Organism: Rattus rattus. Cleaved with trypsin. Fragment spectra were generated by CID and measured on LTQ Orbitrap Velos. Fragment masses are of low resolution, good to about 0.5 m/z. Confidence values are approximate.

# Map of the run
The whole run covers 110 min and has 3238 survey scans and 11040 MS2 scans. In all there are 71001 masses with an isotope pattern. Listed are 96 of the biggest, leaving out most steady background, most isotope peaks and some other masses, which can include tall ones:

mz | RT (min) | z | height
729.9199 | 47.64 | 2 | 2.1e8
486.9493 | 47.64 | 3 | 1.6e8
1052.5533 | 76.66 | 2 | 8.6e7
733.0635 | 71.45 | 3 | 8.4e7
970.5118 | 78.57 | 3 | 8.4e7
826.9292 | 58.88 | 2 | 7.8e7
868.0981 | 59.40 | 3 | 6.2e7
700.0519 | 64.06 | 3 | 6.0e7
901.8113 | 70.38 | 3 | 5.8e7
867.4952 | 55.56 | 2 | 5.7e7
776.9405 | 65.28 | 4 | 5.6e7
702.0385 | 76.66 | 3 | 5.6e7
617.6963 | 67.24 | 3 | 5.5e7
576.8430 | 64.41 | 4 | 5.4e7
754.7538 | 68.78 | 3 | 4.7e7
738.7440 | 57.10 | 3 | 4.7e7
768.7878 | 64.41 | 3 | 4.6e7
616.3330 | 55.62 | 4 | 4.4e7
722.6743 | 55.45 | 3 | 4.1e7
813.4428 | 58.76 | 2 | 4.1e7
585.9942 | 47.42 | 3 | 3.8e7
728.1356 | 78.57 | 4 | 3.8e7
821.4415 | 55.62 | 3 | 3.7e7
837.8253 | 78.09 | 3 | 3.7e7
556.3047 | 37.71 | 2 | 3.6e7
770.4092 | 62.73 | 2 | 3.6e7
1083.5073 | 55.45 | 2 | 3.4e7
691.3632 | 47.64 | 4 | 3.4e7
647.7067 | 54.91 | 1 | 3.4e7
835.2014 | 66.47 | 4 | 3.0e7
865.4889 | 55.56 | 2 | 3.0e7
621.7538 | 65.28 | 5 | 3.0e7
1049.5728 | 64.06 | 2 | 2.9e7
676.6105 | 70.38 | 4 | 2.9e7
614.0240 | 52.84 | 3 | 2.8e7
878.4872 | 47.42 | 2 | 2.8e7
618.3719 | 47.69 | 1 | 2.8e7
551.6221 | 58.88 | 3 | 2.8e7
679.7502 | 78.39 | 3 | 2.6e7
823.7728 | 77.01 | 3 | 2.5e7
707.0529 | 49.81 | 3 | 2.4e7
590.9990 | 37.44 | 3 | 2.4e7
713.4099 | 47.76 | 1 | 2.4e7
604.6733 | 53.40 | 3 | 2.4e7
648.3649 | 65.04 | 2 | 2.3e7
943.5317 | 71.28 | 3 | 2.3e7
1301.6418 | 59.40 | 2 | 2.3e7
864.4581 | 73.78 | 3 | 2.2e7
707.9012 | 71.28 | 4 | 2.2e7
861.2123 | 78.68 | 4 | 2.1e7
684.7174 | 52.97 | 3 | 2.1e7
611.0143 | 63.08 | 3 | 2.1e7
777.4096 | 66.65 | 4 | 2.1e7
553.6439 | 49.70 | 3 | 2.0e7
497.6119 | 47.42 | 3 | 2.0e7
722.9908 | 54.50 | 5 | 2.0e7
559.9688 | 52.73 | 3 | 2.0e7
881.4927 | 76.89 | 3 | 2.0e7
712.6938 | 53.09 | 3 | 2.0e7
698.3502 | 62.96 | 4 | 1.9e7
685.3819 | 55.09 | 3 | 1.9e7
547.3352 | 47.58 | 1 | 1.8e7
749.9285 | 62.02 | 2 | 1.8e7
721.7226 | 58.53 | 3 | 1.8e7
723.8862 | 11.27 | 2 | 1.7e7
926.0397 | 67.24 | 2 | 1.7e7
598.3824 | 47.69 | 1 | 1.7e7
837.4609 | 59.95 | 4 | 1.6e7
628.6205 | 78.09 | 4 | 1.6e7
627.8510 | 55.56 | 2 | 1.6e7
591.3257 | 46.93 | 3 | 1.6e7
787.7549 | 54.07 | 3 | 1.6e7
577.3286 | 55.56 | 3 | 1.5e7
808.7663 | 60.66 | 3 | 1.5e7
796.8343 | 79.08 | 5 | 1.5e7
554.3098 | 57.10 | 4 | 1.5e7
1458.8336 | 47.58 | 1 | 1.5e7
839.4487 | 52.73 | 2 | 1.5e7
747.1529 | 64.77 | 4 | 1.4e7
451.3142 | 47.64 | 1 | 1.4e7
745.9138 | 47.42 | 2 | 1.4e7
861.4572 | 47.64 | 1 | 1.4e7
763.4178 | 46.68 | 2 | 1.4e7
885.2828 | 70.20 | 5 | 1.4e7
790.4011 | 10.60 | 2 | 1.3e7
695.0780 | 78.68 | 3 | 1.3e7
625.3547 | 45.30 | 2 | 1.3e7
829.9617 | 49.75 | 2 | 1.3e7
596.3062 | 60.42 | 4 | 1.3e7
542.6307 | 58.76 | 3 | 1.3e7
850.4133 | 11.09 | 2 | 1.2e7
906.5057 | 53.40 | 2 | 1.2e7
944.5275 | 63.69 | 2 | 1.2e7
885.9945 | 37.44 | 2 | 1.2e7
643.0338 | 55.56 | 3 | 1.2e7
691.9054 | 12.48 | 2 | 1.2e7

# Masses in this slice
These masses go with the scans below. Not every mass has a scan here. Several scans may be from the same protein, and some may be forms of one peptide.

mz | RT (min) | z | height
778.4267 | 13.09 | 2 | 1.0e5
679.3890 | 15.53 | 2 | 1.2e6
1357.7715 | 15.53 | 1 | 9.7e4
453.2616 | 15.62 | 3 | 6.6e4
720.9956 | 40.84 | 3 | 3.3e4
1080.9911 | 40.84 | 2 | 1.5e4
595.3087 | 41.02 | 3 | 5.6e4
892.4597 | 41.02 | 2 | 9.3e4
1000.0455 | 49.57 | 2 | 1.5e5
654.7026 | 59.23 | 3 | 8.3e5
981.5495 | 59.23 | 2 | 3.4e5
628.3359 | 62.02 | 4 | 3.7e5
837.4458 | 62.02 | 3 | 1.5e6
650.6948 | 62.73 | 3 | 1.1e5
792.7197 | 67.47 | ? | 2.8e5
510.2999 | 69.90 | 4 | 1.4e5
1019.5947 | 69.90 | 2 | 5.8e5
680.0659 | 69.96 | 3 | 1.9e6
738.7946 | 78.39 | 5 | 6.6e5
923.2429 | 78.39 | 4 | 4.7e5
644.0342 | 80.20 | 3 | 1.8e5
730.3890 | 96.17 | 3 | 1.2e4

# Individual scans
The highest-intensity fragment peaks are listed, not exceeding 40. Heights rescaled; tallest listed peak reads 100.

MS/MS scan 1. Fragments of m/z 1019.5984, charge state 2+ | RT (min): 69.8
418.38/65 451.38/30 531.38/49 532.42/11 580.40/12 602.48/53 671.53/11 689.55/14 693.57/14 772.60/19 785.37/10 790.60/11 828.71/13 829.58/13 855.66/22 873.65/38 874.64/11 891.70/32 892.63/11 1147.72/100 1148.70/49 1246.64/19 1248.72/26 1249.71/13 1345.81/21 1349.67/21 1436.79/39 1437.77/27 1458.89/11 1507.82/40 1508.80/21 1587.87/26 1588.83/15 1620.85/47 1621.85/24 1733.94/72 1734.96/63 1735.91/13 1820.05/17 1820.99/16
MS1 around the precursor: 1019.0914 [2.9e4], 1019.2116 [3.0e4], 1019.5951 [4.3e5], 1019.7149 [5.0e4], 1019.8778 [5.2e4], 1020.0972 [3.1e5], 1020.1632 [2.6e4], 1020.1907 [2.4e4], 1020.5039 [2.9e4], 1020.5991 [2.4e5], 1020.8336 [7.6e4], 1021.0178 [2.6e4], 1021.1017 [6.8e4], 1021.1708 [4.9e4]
Peak assignments: 418.38 b1 | 451.38 y1 | 531.38 b2 | 532.42 b2+i | 580.40 y2 | 602.48 b3 | 671.53 b4-H2O | 689.55 b4 | 693.57 y3 | 772.60 b5-H2O | 790.60 b5 | 891.70 b6 | 892.63 b6+i | 1147.72 y7 | 1148.70 y7+i | 1246.64 b9 | 1248.72 y8 | 1249.71 y8+i | 1345.81 b10 | 1349.67 y9 | 1436.79 y10 | 1437.77 y10+i | 1458.89 b11 | 1507.82 y11 | 1508.80 y11+i | 1587.87 b12 | 1588.83 b12+i | 1620.85 y12 | 1621.85 y12+i
Suggested sequence: (itraq8)-LLASTTPEEVLEK(itraq8)
Est. probability: 99%
From: UPF0235 protein C15orf40 homolog (Q505I4, Rattus norvegicus)

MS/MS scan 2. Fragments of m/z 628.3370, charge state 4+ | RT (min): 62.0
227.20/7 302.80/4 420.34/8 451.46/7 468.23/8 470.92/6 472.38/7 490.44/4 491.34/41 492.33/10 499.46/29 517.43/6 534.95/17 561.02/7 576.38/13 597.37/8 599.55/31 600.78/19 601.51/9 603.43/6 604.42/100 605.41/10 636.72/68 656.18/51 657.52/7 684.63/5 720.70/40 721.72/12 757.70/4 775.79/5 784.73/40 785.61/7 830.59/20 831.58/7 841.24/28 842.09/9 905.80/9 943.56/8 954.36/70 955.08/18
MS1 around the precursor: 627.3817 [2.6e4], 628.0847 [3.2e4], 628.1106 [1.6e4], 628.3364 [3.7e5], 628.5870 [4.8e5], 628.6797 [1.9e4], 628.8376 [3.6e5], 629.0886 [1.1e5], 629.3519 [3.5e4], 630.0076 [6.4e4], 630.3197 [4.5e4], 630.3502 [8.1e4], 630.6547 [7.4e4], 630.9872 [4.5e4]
Peak assignments: 420.34 b1 | 470.92 y7(2+) | 491.34 b2 | 492.33 b2+i | 499.46 y8(2+) | 534.95 y9(2+) | 561.02 y14(3+) | 576.38 a3 | 599.55 y10(2+) | 604.42 b3 | 605.41 b3+i | 636.72 y16(3+) | 656.18 y11(2+) | 657.52 b9(2+) | 720.70 y12(2+) | 757.70 b11(2+) | 784.73 y13(2+) | 830.59 b5 | 831.58 b5+i | 841.24 y14(2+) | 905.80 y15(2+) | 943.56 b6 | 954.36 y16(2+)
Suggested sequence: (itraq8)-DALPELQELEAGRQQQQPR
Est. probability: 99%
From: Similar to C21orf70 protein (Slx9, F7F4R7, Rattus norvegicus)

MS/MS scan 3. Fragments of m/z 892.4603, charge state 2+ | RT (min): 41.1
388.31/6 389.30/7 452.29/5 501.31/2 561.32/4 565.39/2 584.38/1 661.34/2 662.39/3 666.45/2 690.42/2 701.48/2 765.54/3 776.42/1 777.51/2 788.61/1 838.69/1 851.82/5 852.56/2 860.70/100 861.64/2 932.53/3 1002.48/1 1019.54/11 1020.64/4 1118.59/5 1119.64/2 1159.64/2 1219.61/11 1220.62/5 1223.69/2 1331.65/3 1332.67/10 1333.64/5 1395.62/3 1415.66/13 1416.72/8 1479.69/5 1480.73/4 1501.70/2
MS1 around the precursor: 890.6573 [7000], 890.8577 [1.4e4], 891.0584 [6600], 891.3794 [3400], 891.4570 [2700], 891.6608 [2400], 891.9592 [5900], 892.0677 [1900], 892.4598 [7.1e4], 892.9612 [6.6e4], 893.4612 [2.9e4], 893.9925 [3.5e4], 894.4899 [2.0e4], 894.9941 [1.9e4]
Peak assignments: 389.30 y3 | 452.29 b1 | 501.31 y9-H2O(2+) | 561.32 y5 | 565.39 b2 | 666.45 b3 | 690.42 y6 | 765.54 b4 | 852.56 b5 | 932.53 y8 | 1002.48 y9-NH3 | 1019.54 y9 | 1020.64 y9+i | 1118.59 y10 | 1119.64 y10+i | 1219.61 y11 | 1220.62 y11+i | 1223.69 b8 | 1332.67 y12 | 1333.64 y12+i | 1395.62 b10 | 1479.69 b11-NH3 | 1480.73 b11-NH3+i
Suggested sequence: (itraq8)-M(ox)ITVSNQEGDTIR
Est. probability: 99%
From: WD repeat-containing protein 19 (Wdr19, F1LV01, Rattus norvegicus)

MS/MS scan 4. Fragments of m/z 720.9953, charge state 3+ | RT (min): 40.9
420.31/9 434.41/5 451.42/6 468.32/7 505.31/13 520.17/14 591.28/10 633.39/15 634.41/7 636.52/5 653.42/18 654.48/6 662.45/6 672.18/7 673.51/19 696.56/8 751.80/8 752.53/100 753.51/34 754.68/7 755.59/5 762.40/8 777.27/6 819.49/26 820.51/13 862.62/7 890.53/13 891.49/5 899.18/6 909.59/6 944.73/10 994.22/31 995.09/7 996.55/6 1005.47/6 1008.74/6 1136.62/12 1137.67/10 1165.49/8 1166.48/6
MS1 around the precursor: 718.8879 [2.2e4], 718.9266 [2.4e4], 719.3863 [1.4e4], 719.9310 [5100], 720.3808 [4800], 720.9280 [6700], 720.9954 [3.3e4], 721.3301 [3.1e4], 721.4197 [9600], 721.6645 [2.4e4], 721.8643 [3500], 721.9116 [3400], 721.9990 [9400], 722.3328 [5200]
Peak assignments: 468.32 b1 | 505.31 y4 | 633.39 y5 | 634.41 y5+i | 653.42 b3 | 654.48 b3+i | 696.56 y12-H2O(2+) | 752.53 b4 | 753.51 b4+i | 762.40 y6 | 819.49 y7 | 820.51 y7+i | 890.53 y8 | 891.49 y8+i | 944.73 b14(2+) | 994.22 b15(2+) | 996.55 b6 | 1005.47 y9 | 1165.49 y10 | 1166.48 y10+i
Suggested sequence: (itraq8)-YGQVPM(ox)C(cam)DAGEQC(cam)AVR
Est. probability: 99%
From: Cocaine- and amphetamine-regulated transcript protein (Cartpt, P49192, Rattus norvegicus)

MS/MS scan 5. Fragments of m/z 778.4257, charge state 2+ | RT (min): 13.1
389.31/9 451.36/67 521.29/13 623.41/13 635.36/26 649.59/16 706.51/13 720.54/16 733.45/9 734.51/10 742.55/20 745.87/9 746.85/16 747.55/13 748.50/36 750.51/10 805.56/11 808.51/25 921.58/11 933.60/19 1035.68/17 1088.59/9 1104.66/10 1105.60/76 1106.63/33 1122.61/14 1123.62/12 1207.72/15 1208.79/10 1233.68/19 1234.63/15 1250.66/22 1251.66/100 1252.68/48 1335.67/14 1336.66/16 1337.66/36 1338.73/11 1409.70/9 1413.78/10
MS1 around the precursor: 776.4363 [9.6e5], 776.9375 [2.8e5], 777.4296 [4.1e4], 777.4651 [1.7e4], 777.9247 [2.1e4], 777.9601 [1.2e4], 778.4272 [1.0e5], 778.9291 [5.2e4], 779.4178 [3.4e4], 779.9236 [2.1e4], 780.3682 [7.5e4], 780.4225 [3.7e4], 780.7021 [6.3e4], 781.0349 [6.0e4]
Peak assignments: 451.36 y1 | 521.29 b2 | 623.41 y3 | 635.36 b3 | 733.45 y4-H2O | 734.51 y4-NH3 | 748.50 b4 | 805.56 b5 | 808.51 y5 | 921.58 y6 | 933.60 b6 | 1035.68 y7 | 1088.59 b8-NH3 | 1105.60 b8 | 1106.63 b8+i
Suggested sequence: (itraq8)-SENLGQGDK(itraq8)
Est. probability: 99%
From: Replication protein A subunit (Rpa1, Q7TP21, Rattus norvegicus)

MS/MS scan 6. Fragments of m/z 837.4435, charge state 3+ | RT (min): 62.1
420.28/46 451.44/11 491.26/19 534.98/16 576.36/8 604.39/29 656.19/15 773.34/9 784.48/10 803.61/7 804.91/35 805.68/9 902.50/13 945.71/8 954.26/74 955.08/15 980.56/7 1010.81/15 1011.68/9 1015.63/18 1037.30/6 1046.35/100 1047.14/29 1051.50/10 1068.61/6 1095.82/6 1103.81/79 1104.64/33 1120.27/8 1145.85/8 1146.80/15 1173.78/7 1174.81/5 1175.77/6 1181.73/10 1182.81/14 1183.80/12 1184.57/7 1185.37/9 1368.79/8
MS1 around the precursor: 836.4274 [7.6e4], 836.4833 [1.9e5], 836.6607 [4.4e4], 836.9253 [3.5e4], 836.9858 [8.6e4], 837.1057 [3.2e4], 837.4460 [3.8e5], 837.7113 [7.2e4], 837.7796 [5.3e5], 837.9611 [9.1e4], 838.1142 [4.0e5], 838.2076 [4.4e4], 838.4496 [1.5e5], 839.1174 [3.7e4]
Same neutral mass as scan 2, at another charge and at about the same time. Recurring here: scan 2's b1, b2, b3, y9(2+) and y16(2+).
Peak assignments: 420.28 b1 | 491.26 b2 | 534.98 y9(2+) | 576.36 a3 | 604.39 b3 | 656.19 y11(2+) or y5 | 784.48 y6 or y13(2+) | 954.26 y16(2+) | 980.56 y8-NH3 | 1010.81 y17(2+) | 1037.30 y18-H2O(2+) | 1046.35 y18(2+) | 1068.61 y9 | 1120.27 b17(2+)
Suggested sequence: (itraq8)-DALPELQELEAGRQQQQPR
Est. probability: 90%
From: Similar to C21orf70 protein (Slx9, F7F4R7, Rattus norvegicus)

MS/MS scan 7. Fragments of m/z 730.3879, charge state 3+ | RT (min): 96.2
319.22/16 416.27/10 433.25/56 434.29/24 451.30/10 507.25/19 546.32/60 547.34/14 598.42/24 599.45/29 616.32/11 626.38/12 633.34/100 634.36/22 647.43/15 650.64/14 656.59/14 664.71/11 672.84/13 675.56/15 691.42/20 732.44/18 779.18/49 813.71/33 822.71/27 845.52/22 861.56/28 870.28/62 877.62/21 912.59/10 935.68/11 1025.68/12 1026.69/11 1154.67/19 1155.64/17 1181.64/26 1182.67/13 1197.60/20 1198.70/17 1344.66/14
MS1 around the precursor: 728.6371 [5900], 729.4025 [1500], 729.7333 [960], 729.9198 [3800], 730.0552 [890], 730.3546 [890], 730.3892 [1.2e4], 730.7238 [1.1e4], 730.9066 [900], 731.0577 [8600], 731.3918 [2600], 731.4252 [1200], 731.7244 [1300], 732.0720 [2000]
Peak assignments: 319.22 y3 | 416.27 y4-NH3 or b2-NH3 | 433.25 y4 or b2 | 546.32 y5 | 547.34 y5+i | 599.45 b8(2+) | 616.32 y6-NH3 | 633.34 y6 | 634.36 y6+i | 647.43 a4 | 672.84 b9(2+) | 675.56 b4 | 732.44 y7 | 779.18 b11(2+) | 813.71 b12-H2O(2+) or y14-H2O(2+) | 822.71 b12(2+) or y14(2+) | 845.52 y8 | 870.28 b13-H2O(2+) or y15-H2O(2+) | 1197.60 b8 | 1198.70 b8+i | 1344.66 b9
Suggested sequence: (itraq8)-AGLEP(ox)FFDFIVSINGSR
Est. probability: 60%
From: Golgi reassembly stacking protein 2 (Gorasp2, A0A8I6A616, Rattus norvegicus), if the peptide is right

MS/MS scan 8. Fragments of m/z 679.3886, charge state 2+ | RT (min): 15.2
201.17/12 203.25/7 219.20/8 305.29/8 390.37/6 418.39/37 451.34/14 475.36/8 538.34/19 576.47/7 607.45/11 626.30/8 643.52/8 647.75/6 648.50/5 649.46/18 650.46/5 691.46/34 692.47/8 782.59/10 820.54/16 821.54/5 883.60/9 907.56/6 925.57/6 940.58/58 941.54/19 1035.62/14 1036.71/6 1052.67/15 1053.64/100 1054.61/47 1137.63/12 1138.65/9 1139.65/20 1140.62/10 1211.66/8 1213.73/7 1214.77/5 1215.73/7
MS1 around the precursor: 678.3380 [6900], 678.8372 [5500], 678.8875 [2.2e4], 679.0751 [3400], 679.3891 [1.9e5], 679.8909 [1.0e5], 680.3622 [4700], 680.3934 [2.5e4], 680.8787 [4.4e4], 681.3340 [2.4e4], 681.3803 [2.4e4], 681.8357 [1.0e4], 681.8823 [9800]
Peak assignments: 390.37 a1 | 418.39 b1 | 451.34 y1 | 475.36 b2 | 538.34 y2 | 576.47 b3 | 649.46 y3-H2O | 691.46 b4 | 692.47 b4+i | 782.59 y4 | 820.54 b5 | 821.54 b5+i | 883.60 y5 | 907.56 b6 | 940.58 y6 | 941.54 y6+i
Suggested sequence: (itraq8)-LGTDESK(itraq8)
Est. probability: 99%
From: Annexin (Anxa11, F7FLB7, Rattus norvegicus)

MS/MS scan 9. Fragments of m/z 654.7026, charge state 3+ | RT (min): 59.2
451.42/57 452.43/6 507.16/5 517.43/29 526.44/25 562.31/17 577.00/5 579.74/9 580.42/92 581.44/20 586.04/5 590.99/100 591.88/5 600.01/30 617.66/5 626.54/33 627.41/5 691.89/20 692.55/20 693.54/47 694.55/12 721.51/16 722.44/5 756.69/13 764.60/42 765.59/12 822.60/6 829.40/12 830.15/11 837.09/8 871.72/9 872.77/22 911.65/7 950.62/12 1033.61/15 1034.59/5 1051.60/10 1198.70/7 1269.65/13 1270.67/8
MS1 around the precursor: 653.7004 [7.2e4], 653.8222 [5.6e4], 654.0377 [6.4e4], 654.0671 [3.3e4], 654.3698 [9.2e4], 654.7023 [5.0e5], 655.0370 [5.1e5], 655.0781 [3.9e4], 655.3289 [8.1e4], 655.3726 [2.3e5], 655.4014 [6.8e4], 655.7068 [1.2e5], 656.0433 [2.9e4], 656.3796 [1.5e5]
Peak assignments: 451.42 y1 | 452.43 y1+i | 507.16 y6(2+) | 517.43 b7-H2O(2+) | 526.44 b7(2+) | 580.42 y2 | 581.44 y2+i | 590.99 b8-H2O(2+) | 600.01 b8(2+) | 626.54 b9-H2O(2+) | 691.89 b10(2+) | 693.54 y3 | 694.55 y3+i | 721.51 b4 | 722.44 b4+i | 756.69 b11(2+) | 764.60 y4 | 765.59 y4+i | 822.60 b5 | 911.65 y5 | 950.62 b6 | 1033.61 b7-H2O | 1051.60 b7 | 1198.70 b8 | 1269.65 b9 | 1270.67 b9+i
Suggested sequence: (itraq8)-TTDVTQTFAIEK(itraq8)
Est. probability: 99%
From: Hepatocyte growth factor activator serine protease (Hgfac, F7ELL4, Rattus norvegicus)

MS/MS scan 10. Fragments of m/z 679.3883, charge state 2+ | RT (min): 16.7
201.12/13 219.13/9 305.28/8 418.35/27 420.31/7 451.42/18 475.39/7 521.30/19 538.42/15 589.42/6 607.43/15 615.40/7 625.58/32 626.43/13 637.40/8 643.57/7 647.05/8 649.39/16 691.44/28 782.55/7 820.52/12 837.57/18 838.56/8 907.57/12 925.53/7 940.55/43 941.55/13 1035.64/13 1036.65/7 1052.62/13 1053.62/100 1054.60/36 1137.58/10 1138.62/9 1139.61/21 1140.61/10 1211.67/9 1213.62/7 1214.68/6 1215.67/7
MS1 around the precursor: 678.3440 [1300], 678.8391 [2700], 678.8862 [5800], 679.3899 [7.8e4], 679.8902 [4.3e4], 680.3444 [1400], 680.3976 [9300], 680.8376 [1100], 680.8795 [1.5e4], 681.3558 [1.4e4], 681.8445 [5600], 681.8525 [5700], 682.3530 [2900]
Same precursor as scan 8. Recurring here: that scan's b2, b4, b5, b6, y1, y2, y4 and y6.
Peak assignments: 418.35 b1 | 451.42 y1 | 475.39 b2 | 521.30 y2-NH3 | 538.42 y2 | 649.39 y3-H2O | 691.44 b4 | 782.55 y4 | 820.52 b5 | 907.57 b6 | 940.55 y6 | 941.55 y6+i
Suggested sequence: (itraq8)-LGTDESK(itraq8)
Est. probability: 99%
From: Annexin (Anxa11, F7FLB7, Rattus norvegicus)

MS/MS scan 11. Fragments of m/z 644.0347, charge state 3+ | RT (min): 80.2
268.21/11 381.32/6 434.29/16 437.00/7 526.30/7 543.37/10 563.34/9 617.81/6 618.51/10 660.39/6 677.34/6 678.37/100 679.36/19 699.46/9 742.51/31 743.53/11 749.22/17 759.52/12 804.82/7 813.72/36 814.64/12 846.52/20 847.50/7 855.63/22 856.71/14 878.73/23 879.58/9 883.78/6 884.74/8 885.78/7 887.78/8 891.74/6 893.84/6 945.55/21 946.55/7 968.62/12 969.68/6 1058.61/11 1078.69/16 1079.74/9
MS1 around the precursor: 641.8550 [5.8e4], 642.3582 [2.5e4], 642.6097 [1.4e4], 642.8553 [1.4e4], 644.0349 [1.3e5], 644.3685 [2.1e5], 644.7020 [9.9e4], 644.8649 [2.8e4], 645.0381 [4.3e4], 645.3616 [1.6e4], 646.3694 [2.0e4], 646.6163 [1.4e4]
Peak assignments: 434.29 b1 | 437.00 y7(2+) | 526.30 y4-NH3 | 543.37 y4 | 563.34 b2 | 660.39 b3-H2O | 678.37 b3 | 679.36 b3+i | 742.51 y6-NH3 | 743.53 y6-NH3+i | 749.22 y13(2+) | 759.52 y6 | 846.52 b5 | 847.50 b5+i | 878.73 b13(2+) | 945.55 b6 | 946.55 b6+i | 968.62 y8-NH3 | 969.68 y8-NH3+i | 1058.61 b7
Suggested sequence: (itraq8)-EEDPAVLISEVLRR
Est. probability: 99%
From: Mitochondrial fission regulator 1-like (Mtfr1l, Q5XII9, Rattus norvegicus)

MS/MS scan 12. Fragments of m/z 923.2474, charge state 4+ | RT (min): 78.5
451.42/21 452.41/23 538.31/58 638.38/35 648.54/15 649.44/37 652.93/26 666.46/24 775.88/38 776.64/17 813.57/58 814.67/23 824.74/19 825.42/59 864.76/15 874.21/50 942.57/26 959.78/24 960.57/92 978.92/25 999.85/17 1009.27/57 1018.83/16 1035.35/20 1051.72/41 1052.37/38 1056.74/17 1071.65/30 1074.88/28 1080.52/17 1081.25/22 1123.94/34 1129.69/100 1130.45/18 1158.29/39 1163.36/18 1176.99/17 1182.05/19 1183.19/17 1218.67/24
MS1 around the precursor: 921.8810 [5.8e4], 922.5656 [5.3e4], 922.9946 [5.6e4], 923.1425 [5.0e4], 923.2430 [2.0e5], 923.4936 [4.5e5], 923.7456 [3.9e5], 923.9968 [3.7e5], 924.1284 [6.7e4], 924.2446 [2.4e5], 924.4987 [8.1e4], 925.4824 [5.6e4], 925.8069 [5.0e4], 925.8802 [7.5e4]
Peak assignments: 451.42 y1 | 452.41 b1 | 538.31 y2 | 638.38 b3 | 648.54 y3-H2O | 649.44 y3-NH3 | 652.93 b12(3+) | 666.46 y3 | 775.88 b15(3+) | 813.57 y4 | 814.67 y4+i | 874.21 b17(3+) | 942.57 y5 | 978.92 b12(2+) | 1009.27 b20(3+) | 1035.35 b13(2+) | 1051.72 b21(3+) | 1056.74 y21(3+) | 1071.65 y6 | 1080.52 y22(3+) or b22(3+) | 1163.36 b15(2+) | 1218.67 y7
Suggested sequence: (itraq8)-FADEGTVVK(itraq8)REDIQQFFEEFQSK(itraq8)
Est. probability: 99%
From: Putative E3 ubiquitin-protein ligase UBR7 (Ubr7, F7F1G3, Rattus norvegicus)

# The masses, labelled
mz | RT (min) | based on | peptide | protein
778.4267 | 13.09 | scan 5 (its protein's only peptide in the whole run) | (itraq8)-SENLGQGDK(itraq8) | Rpa1 (rests on one peptide)
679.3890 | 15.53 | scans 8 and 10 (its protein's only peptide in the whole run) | (itraq8)-LGTDESK(itraq8) | Anxa11 (rests on one peptide)
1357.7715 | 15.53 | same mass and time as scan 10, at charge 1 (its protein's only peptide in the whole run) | (itraq8)-LGTDESK(itraq8) | Anxa11 (rests on one peptide)
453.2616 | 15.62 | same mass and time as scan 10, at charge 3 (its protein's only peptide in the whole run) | (itraq8)-LGTDESK(itraq8) | Anxa11 (rests on one peptide)
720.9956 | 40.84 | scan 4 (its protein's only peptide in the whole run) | (itraq8)-YGQVPM(ox)C(cam)DAGEQC(cam)AVR | Cartpt (rests on one peptide)
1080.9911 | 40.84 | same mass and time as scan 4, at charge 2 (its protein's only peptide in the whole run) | (itraq8)-YGQVPM(ox)C(cam)DAGEQC(cam)AVR | Cartpt (rests on one peptide)
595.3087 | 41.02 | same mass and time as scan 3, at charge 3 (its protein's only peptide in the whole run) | (itraq8)-M(ox)ITVSNQEGDTIR | Wdr19 (rests on one peptide)
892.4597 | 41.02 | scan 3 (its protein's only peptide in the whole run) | (itraq8)-M(ox)ITVSNQEGDTIR | Wdr19 (rests on one peptide)
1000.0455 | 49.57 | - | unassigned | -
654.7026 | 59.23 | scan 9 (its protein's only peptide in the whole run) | (itraq8)-TTDVTQTFAIEK(itraq8) | Hgfac (rests on one peptide)
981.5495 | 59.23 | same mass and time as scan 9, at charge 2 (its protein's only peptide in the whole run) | (itraq8)-TTDVTQTFAIEK(itraq8) | Hgfac (rests on one peptide)
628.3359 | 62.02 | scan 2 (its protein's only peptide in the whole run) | (itraq8)-DALPELQELEAGRQQQQPR | Slx9 (rests on one peptide)
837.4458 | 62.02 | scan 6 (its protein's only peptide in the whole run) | (itraq8)-DALPELQELEAGRQQQQPR | Slx9 (rests on one peptide)
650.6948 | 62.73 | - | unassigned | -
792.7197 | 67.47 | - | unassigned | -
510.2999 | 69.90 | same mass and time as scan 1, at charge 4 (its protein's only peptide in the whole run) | (itraq8)-LLASTTPEEVLEK(itraq8) | UPF0235 protein C15orf40 homolog (Q505I4) (rests on one peptide)
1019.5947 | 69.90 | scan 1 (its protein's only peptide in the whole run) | (itraq8)-LLASTTPEEVLEK(itraq8) | UPF0235 protein C15orf40 homolog (Q505I4) (rests on one peptide)
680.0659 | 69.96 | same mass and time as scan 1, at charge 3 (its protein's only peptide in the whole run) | (itraq8)-LLASTTPEEVLEK(itraq8) | UPF0235 protein C15orf40 homolog (Q505I4) (rests on one peptide)
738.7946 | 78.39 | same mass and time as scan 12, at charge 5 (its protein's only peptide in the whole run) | (itraq8)-FADEGTVVK(itraq8)REDIQQFFEEFQSK(itraq8) | Ubr7 (rests on one peptide)
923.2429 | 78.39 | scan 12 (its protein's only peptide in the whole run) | (itraq8)-FADEGTVVK(itraq8)REDIQQFFEEFQSK(itraq8) | Ubr7 (rests on one peptide)
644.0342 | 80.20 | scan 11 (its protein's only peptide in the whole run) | (itraq8)-EEDPAVLISEVLRR | Mtfr1l (rests on one peptide)
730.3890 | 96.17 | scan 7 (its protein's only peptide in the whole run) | (itraq8)-AGLEP(ox)FFDFIVSINGSR (uncertain) | Gorasp2, if the peptide is right (rests on one peptide)